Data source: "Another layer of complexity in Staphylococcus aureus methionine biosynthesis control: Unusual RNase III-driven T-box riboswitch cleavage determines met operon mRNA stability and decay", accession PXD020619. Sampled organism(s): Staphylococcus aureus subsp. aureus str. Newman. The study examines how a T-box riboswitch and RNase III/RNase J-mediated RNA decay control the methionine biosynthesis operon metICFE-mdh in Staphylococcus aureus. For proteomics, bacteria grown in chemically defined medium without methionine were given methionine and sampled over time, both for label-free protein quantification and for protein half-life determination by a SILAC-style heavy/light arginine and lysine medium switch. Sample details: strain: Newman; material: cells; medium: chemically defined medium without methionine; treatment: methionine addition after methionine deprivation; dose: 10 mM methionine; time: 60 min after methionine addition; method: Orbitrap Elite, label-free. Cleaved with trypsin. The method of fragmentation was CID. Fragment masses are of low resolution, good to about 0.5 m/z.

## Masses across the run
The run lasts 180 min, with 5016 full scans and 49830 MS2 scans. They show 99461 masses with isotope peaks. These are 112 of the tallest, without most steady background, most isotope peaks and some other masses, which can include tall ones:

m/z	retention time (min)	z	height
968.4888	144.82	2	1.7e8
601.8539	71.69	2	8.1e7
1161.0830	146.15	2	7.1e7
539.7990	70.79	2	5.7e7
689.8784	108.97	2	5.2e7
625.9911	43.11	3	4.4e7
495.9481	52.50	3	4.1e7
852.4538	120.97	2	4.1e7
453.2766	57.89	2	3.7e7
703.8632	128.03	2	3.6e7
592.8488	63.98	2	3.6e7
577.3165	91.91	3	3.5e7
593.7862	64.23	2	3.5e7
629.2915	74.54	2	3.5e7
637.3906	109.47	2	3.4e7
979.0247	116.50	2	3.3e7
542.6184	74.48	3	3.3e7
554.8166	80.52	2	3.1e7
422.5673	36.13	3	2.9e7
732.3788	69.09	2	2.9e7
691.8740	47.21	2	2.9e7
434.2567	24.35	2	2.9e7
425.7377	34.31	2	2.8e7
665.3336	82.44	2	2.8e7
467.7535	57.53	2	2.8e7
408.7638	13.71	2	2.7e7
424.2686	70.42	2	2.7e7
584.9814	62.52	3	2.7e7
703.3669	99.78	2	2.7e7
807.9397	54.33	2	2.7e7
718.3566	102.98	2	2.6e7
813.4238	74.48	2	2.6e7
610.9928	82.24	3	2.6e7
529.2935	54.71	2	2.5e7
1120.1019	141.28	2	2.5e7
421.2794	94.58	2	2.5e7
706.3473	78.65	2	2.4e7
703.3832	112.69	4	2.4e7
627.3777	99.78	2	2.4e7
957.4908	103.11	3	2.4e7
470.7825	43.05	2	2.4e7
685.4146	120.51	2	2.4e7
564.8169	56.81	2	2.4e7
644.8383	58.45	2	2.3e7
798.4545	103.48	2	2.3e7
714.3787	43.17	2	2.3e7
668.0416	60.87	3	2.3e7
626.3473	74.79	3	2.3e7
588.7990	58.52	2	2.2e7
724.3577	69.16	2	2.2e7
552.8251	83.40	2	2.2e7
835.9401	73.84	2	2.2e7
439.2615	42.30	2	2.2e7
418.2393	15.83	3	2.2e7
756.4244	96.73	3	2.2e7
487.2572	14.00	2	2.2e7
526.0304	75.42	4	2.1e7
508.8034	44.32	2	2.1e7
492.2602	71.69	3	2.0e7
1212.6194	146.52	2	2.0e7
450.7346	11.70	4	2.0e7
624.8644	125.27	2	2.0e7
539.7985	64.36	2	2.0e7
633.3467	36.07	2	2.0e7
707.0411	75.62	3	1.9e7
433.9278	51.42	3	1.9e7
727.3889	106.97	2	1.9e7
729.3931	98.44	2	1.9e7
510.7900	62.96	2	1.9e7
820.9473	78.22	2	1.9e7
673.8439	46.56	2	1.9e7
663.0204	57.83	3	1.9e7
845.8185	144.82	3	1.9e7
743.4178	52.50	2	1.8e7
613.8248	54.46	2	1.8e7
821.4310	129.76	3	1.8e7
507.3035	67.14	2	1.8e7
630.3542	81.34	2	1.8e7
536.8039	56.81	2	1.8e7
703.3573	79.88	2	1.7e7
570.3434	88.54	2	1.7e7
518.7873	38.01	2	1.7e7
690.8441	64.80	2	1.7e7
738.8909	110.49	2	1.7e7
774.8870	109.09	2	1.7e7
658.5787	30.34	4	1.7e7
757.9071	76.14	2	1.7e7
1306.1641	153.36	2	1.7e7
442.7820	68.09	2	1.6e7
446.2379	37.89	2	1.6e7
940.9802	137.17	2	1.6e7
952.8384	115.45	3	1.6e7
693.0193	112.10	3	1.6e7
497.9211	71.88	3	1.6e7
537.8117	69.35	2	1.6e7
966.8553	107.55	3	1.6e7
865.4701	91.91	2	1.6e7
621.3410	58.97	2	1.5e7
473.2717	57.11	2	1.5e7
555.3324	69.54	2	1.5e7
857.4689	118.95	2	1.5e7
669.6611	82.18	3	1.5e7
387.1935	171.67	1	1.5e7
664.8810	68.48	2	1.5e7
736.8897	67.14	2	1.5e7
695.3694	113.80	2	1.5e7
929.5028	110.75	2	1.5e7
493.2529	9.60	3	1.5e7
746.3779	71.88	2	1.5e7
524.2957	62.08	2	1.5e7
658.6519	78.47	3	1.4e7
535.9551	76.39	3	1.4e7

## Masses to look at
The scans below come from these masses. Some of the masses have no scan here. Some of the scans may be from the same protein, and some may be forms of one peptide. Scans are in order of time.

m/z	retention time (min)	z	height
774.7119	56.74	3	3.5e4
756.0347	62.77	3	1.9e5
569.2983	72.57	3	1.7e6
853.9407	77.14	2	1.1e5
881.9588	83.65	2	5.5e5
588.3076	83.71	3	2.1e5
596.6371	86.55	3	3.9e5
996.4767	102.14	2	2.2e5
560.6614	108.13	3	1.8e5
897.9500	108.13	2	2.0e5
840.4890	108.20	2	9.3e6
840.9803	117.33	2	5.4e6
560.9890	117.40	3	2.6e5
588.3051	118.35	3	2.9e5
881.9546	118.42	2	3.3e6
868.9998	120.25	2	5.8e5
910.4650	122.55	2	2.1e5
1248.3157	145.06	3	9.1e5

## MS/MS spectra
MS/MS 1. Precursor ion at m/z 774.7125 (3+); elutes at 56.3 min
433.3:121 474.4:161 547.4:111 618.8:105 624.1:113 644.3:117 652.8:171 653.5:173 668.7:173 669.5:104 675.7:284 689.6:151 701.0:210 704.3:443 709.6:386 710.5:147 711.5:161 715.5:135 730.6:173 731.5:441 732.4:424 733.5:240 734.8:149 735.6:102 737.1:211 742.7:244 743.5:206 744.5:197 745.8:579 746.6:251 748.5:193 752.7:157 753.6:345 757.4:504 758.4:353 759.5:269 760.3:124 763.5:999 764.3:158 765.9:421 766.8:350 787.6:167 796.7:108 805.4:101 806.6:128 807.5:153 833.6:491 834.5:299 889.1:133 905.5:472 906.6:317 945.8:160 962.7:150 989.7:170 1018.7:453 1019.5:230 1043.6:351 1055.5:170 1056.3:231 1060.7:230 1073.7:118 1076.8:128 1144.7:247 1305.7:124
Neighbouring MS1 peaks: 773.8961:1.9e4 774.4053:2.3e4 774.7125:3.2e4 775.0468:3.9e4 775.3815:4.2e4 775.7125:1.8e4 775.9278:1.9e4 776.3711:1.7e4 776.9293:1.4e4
Putative peptide: no confident match

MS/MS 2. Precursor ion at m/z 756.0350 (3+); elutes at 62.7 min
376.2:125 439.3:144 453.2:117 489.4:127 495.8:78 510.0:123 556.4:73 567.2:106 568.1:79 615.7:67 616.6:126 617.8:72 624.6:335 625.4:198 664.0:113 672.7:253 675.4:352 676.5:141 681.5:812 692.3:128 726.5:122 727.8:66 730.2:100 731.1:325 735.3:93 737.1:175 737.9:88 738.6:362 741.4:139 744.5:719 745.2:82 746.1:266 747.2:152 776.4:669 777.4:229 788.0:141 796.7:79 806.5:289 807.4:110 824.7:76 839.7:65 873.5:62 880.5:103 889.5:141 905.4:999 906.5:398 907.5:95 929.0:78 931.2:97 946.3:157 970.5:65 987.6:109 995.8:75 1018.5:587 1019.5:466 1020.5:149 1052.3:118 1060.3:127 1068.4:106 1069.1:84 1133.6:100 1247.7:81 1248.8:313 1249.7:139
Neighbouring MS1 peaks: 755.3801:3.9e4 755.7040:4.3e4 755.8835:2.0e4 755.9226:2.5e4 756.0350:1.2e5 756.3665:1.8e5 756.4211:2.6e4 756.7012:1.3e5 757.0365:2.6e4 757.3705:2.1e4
Putative peptide: YEDREIVIN[Deamidated]NNETGEITQK (outside chance); or YEDREIVINN[Deamidated]NETGEITQK (outside chance); or YEDREIVINNN[Deamidated]ETGEITQK (outside chance)
The fragments leave the site open.
Protein: Probable branched-chain-amino-acid aminotransferase (ilvE, P63512), if the peptide is right
Peak labels for the leading candidate: 905.4 y8 or b7, 681.5 y12^2+ or b11^2+, 776.4 y7, 1018.5 b8, 675.4 y6, 624.6 b10^2+ or y11^2+, 731.1 y13^2+, 1248.8 y11, 806.5 b6, 746.1 b12^2+, 777.4 y7 isotope, 946.3 b16^2+, 889.5 b15^2+, 676.5 y6 isotope, 1249.7 y11 isotope, 489.4 y4, 376.2 y3, 453.2 b7^2+ or y8^2+, 807.4 b6 isotope, 987.6 y17^2+ or b17-H2O^2+, 567.2 y10^2+ or b9^2+, 880.5 b15-H2O^2+, 1133.6 y10 or b9, 1247.7 b10, 796.7 b13^2+

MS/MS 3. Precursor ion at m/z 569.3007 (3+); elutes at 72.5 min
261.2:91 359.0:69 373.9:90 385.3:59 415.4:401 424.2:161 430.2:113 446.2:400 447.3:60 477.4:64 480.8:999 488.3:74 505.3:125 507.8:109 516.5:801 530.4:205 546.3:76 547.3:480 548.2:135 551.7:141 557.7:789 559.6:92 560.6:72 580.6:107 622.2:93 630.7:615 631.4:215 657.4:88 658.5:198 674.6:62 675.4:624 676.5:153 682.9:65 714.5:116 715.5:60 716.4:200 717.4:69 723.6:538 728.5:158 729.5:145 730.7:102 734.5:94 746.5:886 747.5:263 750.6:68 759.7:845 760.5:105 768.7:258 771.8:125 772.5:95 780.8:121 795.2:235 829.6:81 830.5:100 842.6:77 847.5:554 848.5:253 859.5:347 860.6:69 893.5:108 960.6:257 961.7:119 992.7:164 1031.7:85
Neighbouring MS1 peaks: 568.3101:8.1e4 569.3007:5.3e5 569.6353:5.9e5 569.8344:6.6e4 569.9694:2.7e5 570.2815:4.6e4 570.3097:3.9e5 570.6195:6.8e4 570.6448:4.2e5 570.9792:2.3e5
Putative peptide: VAGNYAASLLAQTNANK (secure)
Protein: Probable branched-chain-amino-acid aminotransferase (ilvE, P63512)
Peak labels: 480.8 b10^2+, 746.5 y7, 516.5 b11^2+, 675.4 y6, 630.7 b13^2+, 847.5 b9, 723.6 b15^2+, 547.3 y5, 415.4 b9-H2O^2+, 446.2 y4, 859.5 y8, 747.5 y7 isotope, 768.7 y15^2+, 960.6 b10, 848.5 b9 isotope, 530.4 y10^2+ or y5-NH3, 716.4 b8-H2O, 424.2 b9^2+, 728.5 y7-H2O, 676.5 y6 isotope, 548.2 y5 isotope, 505.3 b5, 780.8 b16^2+, 961.7 b10 isotope, 714.5 b15-H2O^2+, 430.2 y8^2+, 580.6 b12^2+, 734.5 b8, 261.2 y2, 373.9 y7^2+, 657.4 y6-H2O, 1031.7 b11, 842.6 y8-NH3, 488.3 b5-NH3, 860.6 y8 isotope, 359.0 b8-H2O^2+, 682.9 y13^2+, 477.4 a5, 447.3 y4 isotope

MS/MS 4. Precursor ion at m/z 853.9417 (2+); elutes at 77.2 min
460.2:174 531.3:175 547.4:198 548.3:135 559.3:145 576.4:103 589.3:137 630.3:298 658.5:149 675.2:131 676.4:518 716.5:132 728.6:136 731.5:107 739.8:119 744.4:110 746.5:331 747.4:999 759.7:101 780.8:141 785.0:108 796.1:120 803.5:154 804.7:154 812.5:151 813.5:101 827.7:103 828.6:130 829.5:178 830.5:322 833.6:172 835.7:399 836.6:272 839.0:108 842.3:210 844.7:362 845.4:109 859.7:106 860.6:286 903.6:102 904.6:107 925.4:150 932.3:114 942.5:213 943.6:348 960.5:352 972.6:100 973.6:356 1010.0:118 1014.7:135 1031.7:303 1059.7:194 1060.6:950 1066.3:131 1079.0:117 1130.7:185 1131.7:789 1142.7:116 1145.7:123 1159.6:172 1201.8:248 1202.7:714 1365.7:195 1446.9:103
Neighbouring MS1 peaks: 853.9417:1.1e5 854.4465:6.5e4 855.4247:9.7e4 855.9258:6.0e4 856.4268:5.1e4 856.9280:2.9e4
Putative peptide: VAGNYAASLLAQTN[Deamidated]ANK (favoured); or VAGNYAASLLAQTNAN[Deamidated]K (outside chance)
The fragments leave the site open.
Protein: Probable branched-chain-amino-acid aminotransferase (ilvE, P63512)
Peak labels for the leading candidate: 747.4 y7, 1060.6 y10, 1131.7 y11, 1202.7 y12, 676.4 y6, 844.7 parent-H2O^2+, 973.6 y9, 960.5 b10, 830.5 b9-NH3, 1031.7 b11, 630.3 b7-NH3, 860.6 y8, 942.5 b10-H2O, 1365.7 y13, 829.5 b9-H2O, 531.3 y5-NH3, 1159.6 b12, 804.7 y16^2+, 559.3 b6-NH3, 1014.7 b11-NH3, 716.5 b8-H2O, 1142.7 b12-NH3, 1446.9 b15, 576.4 b6

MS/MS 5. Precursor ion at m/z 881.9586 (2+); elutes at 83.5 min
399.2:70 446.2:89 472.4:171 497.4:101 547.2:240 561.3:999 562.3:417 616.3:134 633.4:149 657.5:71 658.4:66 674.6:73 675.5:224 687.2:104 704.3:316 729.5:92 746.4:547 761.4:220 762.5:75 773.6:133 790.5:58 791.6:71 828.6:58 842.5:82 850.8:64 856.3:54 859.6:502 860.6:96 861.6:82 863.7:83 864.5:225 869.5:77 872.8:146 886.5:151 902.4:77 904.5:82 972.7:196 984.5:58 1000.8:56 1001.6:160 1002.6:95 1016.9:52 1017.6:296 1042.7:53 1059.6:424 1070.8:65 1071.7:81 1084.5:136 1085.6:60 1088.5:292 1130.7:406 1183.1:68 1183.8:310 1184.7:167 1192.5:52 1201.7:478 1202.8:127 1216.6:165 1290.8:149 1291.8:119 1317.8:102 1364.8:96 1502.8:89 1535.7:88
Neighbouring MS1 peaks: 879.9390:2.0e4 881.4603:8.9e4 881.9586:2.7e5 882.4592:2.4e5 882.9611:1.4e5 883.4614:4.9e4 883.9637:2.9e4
Relative to scan 3, the neutral mass is about 57.02 Da heavier. Recurring here: scan 3's y4, y5, y6, y7 and y8. Shifted by that mass: scan 3's b8 to 791.6, b9 to 904.5, b10 to 1017.6, b11 to 1088.5.
Putative peptide: [Carbamidomethyl]-VAGNYAASLLAQTNANK (favoured)
Protein: Probable branched-chain-amino-acid aminotransferase (ilvE, P63512), if the peptide is right
Peak labels: 746.4 y7, 859.6 y8, 1201.7 y12, 1059.6 y10, 1130.7 y11, 704.3 b7, 1017.6 b10, 1088.5 b11, 547.2 y5, 675.5 y6, 972.7 y9, 1216.6 b12, 886.5 b9-H2O, 633.4 b6, 872.8 parent-H2O^2+, 616.3 b6-NH3, 1202.8 y12 isotope, 1317.8 b13, 860.6 y8 isotope, 1364.8 y13, 446.2 y4, 1502.8 b15, 1535.7 y15, 842.5 y8-NH3, 904.5 b9, 1071.7 b11-NH3, 791.6 b8, 657.5 y6-H2O, 399.2 b4, 1042.7 y10-NH3

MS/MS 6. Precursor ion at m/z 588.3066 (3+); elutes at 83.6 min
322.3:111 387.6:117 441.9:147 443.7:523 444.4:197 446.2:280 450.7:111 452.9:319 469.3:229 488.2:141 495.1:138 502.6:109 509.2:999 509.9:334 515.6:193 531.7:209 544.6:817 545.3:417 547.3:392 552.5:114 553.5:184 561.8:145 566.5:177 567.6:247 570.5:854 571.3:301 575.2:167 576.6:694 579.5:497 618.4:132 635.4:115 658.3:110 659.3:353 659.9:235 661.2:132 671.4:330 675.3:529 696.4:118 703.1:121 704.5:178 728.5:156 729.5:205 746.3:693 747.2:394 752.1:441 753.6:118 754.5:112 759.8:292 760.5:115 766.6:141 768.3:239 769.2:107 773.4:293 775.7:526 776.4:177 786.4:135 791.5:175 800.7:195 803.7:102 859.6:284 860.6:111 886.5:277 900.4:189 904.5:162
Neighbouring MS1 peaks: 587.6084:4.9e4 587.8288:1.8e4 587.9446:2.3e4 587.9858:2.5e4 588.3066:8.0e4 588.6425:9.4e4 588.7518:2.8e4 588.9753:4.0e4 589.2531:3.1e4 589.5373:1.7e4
Compared with scan 3, the neutral mass is about 57.02 Da heavier. Shared peaks include scan 3's y4, y5, y6, y7, y8 and y15^2+. Moved by the same mass, divided by the ion's charge: that scan's b9 to 904.5, b9^2+ to 452.9, b10^2+ to 509.2, b11^2+ to 544.6, b13^2+ to 659.3.
Putative peptide: [Carbamidomethyl]-VAGNYAASLLAQTNANK (uncertain)
Protein: Probable branched-chain-amino-acid aminotransferase (ilvE, P63512), if the peptide is right
Peak labels: 509.2 b10^2+, 544.6 b11^2+, 746.3 y7, 675.3 y6, 752.1 b15^2+, 747.2 y7 isotope, 547.3 y5, 659.3 b13^2+, 452.9 b9^2+, 859.6 y8, 446.2 y4, 886.5 b9-H2O, 768.3 y15^2+, 904.5 b9, 860.6 y8 isotope, 658.3 y6-NH3

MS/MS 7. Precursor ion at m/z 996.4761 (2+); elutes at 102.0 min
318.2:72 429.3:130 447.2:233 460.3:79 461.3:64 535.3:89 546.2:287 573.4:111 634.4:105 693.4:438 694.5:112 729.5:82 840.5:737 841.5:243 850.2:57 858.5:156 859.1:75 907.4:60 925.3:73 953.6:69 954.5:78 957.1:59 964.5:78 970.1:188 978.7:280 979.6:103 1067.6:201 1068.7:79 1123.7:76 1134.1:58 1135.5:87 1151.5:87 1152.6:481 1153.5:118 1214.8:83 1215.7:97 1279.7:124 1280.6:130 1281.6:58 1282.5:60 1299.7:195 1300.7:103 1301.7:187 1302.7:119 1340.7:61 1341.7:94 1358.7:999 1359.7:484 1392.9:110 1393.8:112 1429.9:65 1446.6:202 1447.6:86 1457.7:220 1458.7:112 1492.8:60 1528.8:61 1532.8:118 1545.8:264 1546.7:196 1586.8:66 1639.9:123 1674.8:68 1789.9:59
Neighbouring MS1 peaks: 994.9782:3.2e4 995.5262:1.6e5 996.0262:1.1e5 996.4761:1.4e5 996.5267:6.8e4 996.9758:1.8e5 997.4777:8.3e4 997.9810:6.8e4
Putative peptide: YIEEVGSM[Oxidation]NIFFVENGK (secure)
Protein: Probable branched-chain-amino-acid aminotransferase (ilvE, P63512)
Peak labels: 1358.7 y12, 840.5 y7, 1359.7 y12 isotope, 1152.6 b10, 693.4 y6, 546.2 y5, 1545.8 b13, 841.5 y7 isotope, 447.2 y4, 1457.7 y13, 1446.6 b12, 1067.6 y9, 1546.7 b13 isotope, 1299.7 b11, 1301.7 y11, 858.5 y15^2+, 429.3 y4-H2O, 1302.7 y11 isotope, 1153.5 b10 isotope, 694.5 y6 isotope, 1458.7 y13 isotope, 634.4 b5, 1300.7 b11 isotope, 1341.7 y12-NH3, 535.3 b4, 1135.5 b10-NH3, 1447.6 b12 isotope, 1214.8 y10, 729.5 y13^2+, 1068.7 y9 isotope, 925.3 b8, 318.2 y3, 953.6 y8, 1674.8 b14, 1586.8 y14, 1528.8 b13-NH3, 1340.7 y12-H2O, 907.4 b8-H2O, 1282.5 b11-NH3

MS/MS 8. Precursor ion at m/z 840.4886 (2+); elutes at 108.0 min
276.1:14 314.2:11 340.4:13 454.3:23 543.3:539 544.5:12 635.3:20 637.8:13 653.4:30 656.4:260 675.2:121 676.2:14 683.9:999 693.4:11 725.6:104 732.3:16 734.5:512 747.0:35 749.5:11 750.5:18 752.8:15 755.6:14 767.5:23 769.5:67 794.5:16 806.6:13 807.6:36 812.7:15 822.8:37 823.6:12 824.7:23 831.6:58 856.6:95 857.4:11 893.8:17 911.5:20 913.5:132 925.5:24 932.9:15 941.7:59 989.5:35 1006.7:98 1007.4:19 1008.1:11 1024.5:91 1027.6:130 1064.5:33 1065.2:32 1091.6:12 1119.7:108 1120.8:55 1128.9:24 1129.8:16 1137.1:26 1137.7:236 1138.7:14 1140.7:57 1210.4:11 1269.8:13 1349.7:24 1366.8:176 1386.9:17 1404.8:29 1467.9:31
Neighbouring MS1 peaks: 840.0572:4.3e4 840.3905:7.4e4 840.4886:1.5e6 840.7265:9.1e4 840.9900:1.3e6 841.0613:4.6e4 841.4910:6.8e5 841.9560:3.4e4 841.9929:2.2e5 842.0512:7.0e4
Putative peptide: VITPELNGSILPGITR (secure)
Protein: Probable branched-chain-amino-acid aminotransferase (ilvE, P63512)
Peak labels: 683.9 y13^2+, 543.3 y5, 734.5 y14^2+, 656.4 y6, 1137.7 b11, 1366.8 y13, 913.5 y9, 1027.6 y10, 1119.7 b11-H2O, 725.6 y14-H2O^2+, 1006.7 b10-H2O, 856.6 y8, 1024.5 b10, 769.5 y7, 831.6 parent-H2O^2+, 1140.7 y11, 807.6 b8-NH3, 1467.9 y14, 653.4 b6, 1404.8 b14, 1349.7 y13-NH3, 824.7 b8, 767.5 b7, 1138.7 b11 isotope, 544.5 y5 isotope, 857.4 y8 isotope

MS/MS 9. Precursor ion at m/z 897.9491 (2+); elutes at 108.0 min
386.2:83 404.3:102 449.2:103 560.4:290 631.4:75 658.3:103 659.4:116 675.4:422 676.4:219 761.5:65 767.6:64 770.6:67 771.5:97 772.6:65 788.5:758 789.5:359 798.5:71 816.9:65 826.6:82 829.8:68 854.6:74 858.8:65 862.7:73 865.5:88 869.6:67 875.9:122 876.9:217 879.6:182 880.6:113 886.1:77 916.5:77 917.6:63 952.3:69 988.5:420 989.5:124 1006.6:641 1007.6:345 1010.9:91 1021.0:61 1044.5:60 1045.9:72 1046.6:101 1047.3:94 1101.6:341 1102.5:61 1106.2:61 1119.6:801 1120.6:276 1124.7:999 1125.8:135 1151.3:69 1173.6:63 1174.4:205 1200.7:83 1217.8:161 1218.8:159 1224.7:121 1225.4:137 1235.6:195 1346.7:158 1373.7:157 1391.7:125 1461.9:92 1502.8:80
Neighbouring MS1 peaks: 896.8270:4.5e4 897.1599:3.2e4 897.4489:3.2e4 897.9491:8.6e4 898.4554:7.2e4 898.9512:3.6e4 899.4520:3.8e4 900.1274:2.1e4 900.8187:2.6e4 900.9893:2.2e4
Putative peptide: LGYDQVLW[Dioxidation]LDGVEQK (probable)
Protein: Probable branched-chain-amino-acid aminotransferase (ilvE, P63512)
Peak labels: 1119.6 y9, 788.5 y7, 1006.6 y8, 675.4 y6, 560.4 y5 or y9^2+, 676.4 b6, 1235.6 b10, 1346.7 y11, 1373.7 b12-H2O, 1391.7 b12, 659.4 b6-NH3, 449.2 b4, 658.3 b6-H2O or y6-NH3, 404.3 y3, 771.5 b7-H2O or y7-NH3, 1461.9 y12, 1200.7 y10-H2O, 1502.8 b13-H2O, 761.5 a7

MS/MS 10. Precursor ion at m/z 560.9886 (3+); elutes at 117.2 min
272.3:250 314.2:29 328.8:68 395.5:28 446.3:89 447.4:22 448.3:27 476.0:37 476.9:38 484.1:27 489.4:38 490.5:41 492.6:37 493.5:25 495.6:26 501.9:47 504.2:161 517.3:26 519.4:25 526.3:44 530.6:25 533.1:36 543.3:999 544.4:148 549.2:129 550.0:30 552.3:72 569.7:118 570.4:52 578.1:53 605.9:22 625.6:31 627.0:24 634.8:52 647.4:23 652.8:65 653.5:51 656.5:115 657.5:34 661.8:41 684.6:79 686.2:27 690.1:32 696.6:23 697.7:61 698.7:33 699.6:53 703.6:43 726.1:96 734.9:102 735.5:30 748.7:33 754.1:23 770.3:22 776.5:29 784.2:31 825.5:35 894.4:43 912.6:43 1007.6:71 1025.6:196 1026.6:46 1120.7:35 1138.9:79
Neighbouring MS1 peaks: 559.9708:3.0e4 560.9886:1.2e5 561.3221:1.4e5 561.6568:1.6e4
Compared with scan 8, this peptide measures about 0.98 Da heavier. Shared peaks include that scan's b6, y5, y6 and y14^2+.
Putative peptide: VITPELN[Deamidated]GSILPGITR (probable)
Protein: Probable branched-chain-amino-acid aminotransferase (ilvE, P63512)
Peak labels: 543.3 y5, 272.3 y5^2+, 1025.6 b10, 504.2 b10-H2O^2+, 544.4 y5 isotope, 569.7 b11^2+, 656.5 y6, 734.9 y14^2+, 726.1 y14-H2O^2+, 446.3 y4, 684.6 y13^2+, 1007.6 b10-H2O, 653.5 b6, 1026.6 b10 isotope, 912.6 b9, 825.5 b8, 657.5 y6 isotope, 314.2 b3, 447.4 y4 isotope

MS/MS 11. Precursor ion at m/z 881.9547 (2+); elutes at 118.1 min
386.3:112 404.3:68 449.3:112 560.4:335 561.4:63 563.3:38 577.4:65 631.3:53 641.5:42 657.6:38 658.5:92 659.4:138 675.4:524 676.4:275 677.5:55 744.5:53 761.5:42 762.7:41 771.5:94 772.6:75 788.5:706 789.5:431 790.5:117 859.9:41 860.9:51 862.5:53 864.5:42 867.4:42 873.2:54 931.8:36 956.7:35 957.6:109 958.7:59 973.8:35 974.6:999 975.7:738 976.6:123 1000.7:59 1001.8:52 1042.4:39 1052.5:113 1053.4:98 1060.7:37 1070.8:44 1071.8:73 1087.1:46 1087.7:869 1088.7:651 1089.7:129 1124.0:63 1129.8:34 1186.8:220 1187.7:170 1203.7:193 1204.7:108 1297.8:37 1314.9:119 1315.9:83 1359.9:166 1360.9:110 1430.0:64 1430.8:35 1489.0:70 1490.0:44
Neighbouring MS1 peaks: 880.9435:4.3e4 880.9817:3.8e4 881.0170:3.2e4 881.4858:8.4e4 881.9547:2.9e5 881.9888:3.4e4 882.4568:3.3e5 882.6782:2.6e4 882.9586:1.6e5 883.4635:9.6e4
Relative to scan 9, the neutral mass is about 31.99 Da lighter. Shared peaks include that scan's b4, b6, y3, y6 and y7. Moved by the same mass: that scan's b10 to 1203.7, b12 to 1359.9, y8 to 974.6, y9 to 1087.7, y11 to 1314.9.
Putative peptide: LGYDQVLWLDGVEQK (secure)
Protein: Probable branched-chain-amino-acid aminotransferase (ilvE, P63512)
Peak labels: 974.6 y8, 1087.7 y9, 788.5 y7, 675.4 y6, 560.4 y5, 676.4 b6, 1186.8 y10, 1203.7 b10, 1187.7 y10 isotope, 1359.9 b12, 659.4 b6-NH3, 1314.9 y11, 386.3 y3-H2O, 449.3 b4, 1360.9 b12 isotope, 957.6 b8-H2O or y8-NH3, 1204.7 b10 isotope, 771.5 b7-H2O or y7-NH3, 658.5 b6-H2O, 1315.9 y11 isotope, 1071.8 b9-NH3, 1489.0 b13, 404.3 y3, 577.4 b5, 1430.0 y12, 561.4 y5 isotope, 677.5 b6 isotope, 873.2 parent-H2O^2+, 1490.0 b13 isotope, 1060.7 a9, 1297.8 y11-NH3, 956.7 y8-H2O

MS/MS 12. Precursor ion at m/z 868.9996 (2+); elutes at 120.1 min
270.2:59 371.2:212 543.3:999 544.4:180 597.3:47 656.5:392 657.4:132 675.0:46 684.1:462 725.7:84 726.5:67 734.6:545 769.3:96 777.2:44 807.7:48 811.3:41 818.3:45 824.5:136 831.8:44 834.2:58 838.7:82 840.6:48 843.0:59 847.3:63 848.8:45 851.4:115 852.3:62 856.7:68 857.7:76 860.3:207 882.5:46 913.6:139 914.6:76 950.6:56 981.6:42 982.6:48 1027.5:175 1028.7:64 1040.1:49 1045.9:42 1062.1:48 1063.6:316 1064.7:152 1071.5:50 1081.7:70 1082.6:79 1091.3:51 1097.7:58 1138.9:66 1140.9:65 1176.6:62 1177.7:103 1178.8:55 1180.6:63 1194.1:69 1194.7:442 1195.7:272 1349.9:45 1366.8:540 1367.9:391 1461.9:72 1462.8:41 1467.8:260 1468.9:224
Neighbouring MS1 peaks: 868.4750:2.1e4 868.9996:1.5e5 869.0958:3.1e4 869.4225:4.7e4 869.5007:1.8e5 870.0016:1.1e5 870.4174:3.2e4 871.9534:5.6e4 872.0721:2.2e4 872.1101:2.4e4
Relative to scan 8, this peptide measures about 57.02 Da heavier. The peaks in common include scan 8's y7, y8, y9, y10, y13, y13^2+, y14 and y14^2+. Shifted by that mass: scan 8's b7 to 824.5, b10 to 1081.7, b11 to 1194.7, b14 to 1461.9.
Putative peptide: [Carbamidomethyl]-VITPELNGSILPGITR (favoured)
Protein: Probable branched-chain-amino-acid aminotransferase (ilvE, P63512), if the peptide is right
Peak labels: 543.3 y5, 734.6 y14^2+, 1366.8 y13, 684.1 y13^2+, 1194.7 b11, 656.5 y6, 1367.9 y13 isotope, 1063.6 b10-H2O, 1195.7 b11 isotope, 1467.8 y14, 1468.9 y14 isotope, 371.2 b3, 860.3 parent-H2O^2+, 544.4 y5 isotope, 1027.5 y10, 1064.7 b10-H2O isotope, 913.6 y9, 824.5 b7, 657.4 y6 isotope, 1177.7 b11-NH3, 769.3 y7, 725.7 y14-H2O^2+, 914.6 y9 isotope, 1461.9 b14, 1081.7 b10, 856.7 y8, 1176.6 b11-H2O, 270.2 b2, 950.6 b9-H2O, 1178.8 b11-NH3 isotope, 597.3 b5, 1349.9 y13-NH3, 1462.8 b14 isotope

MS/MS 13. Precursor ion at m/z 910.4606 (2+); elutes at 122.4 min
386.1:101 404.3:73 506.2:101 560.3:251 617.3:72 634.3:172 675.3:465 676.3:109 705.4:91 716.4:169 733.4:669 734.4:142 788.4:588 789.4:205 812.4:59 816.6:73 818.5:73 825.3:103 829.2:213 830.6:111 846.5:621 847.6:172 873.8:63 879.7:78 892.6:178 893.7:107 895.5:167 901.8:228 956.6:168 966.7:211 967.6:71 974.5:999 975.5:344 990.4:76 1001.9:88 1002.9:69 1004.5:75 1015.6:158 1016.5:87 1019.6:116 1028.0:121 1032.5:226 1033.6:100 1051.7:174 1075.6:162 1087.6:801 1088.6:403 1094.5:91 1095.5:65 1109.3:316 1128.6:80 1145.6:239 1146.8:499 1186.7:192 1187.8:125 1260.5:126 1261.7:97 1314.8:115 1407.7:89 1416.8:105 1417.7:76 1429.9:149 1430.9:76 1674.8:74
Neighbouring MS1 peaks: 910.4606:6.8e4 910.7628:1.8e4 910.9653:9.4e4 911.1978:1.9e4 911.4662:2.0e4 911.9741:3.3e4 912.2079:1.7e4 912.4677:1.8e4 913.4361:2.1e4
Compared with scan 11, the neutral mass is about 57.01 Da heavier. Shared peaks include that scan's y5, y6, y7, y8, y9, y10, y11 and y12. Moved by the same mass: scan 11's b4 to 506.2, b5 to 634.3, b6 to 733.4, b10 to 1260.5, b12 to 1416.8.
Putative peptide: [Carbamidomethyl]-LGYDQVLWLDGVEQK (uncertain)
Protein: Probable branched-chain-amino-acid aminotransferase (ilvE, P63512), if the peptide is right
Peak labels: 974.5 y8, 1087.6 y9, 733.4 b6, 846.5 b7, 788.4 y7, 675.3 y6, 1088.6 y9 isotope, 975.5 y8 isotope, 560.3 y5, 1145.6 b9, 901.8 parent-H2O^2+, 1032.5 b8, 789.4 y7 isotope, 1186.7 y10, 634.3 b5, 847.6 b7 isotope, 716.4 b6-NH3, 956.6 y8-H2O, 1015.6 b8-NH3, 1429.9 y12, 734.4 b6 isotope, 1260.5 b10, 1187.8 y10 isotope, 1314.8 y11, 676.3 y6 isotope, 1416.8 b12, 825.3 y14^2+, 506.2 b4, 1033.6 b8 isotope, 1261.7 b10 isotope, 705.4 a6, 1016.5 b8-NH3 isotope, 1128.6 b9-NH3, 1430.9 y12 isotope, 1417.7 b12 isotope, 1004.5 a8, 818.5 a7, 404.3 y3, 816.6 y14-H2O^2+, 617.3 b5-NH3

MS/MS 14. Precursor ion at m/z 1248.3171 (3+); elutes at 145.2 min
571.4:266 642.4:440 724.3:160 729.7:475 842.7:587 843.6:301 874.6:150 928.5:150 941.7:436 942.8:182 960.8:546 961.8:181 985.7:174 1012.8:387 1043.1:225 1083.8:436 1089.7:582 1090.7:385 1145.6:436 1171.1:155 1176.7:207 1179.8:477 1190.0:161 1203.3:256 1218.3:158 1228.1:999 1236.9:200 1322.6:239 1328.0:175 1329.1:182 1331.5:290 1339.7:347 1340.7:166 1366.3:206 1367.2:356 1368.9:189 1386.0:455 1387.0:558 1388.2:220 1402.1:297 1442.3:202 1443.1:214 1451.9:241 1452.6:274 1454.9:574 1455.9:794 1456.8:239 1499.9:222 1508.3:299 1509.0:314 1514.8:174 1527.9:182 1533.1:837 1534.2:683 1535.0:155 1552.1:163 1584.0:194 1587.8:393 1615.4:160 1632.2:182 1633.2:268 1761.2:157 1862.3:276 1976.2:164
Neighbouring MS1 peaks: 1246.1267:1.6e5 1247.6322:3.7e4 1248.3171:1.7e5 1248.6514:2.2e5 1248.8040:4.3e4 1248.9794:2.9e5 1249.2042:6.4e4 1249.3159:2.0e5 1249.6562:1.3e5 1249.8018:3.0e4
Putative peptide: RVSIDELFESYDKGELTEVFGSGTAAVISPVGTLR (secure)
Protein: Probable branched-chain-amino-acid aminotransferase (ilvE, P63512)
Peak labels: 1533.1 y16, 1534.2 y16 isotope, 842.7 y8, 1089.7 b9, 1454.9 b12, 960.8 b8, 1179.8 b20^2+, 729.7 y7, 1386.0 y15, 642.4 y6, 941.7 y9, 1083.8 y11, 1145.6 y23^2+, 1012.8 y10, 1090.7 b9 isotope, 843.6 y8 isotope, 1402.1 b26^2+, 1862.3 y19, 571.4 b5, 1176.7 b10, 1366.3 b25^2+, 1442.3 b27-H2O^2+, 1368.9 y15-NH3, 942.8 y9 isotope, 1632.2 y17, 961.8 b8 isotope, 1328.0 y26^2+, 1761.2 y18

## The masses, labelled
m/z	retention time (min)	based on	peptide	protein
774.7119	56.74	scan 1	unknown	-
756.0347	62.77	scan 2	YEDREIVIN[Deamidated]NNETGEITQK (only a guess)	ilvE, if the peptide is right
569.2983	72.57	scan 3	VAGNYAASLLAQTNANK	ilvE
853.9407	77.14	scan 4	VAGNYAASLLAQTN[Deamidated]ANK (site uncertain)	ilvE
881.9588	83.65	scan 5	[Carbamidomethyl]-VAGNYAASLLAQTNANK (uncertain)	ilvE, if the peptide is right
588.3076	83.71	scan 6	[Carbamidomethyl]-VAGNYAASLLAQTNANK (uncertain)	ilvE, if the peptide is right
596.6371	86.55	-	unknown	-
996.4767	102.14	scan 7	YIEEVGSM[Oxidation]NIFFVENGK	ilvE
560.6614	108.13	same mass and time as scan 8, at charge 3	VITPELNGSILPGITR	ilvE
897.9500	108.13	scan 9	LGYDQVLW[Dioxidation]LDGVEQK	ilvE
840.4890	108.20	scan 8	VITPELNGSILPGITR	ilvE
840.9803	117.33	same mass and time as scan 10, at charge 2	VITPELN[Deamidated]GSILPGITR	ilvE
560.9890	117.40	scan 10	VITPELN[Deamidated]GSILPGITR	ilvE
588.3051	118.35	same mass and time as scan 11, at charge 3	LGYDQVLWLDGVEQK	ilvE
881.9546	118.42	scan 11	LGYDQVLWLDGVEQK	ilvE
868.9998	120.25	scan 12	[Carbamidomethyl]-VITPELNGSILPGITR (uncertain)	ilvE, if the peptide is right
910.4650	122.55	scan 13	[Carbamidomethyl]-LGYDQVLWLDGVEQK (uncertain)	ilvE, if the peptide is right
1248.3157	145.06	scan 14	RVSIDELFESYDKGELTEVFGSGTAAVISPVGTLR	ilvE

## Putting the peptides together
- Scans 3, 4, 7, 8, 9, 10, 11 and 14: 5 peptides of Probable branched-chain-amino-acid aminotransferase (ilvE, P63512). These scans cover residues 197-261 and 279-313 of its 358 residues. Scans 2, 5, 6, 12 and 13 may belong here too.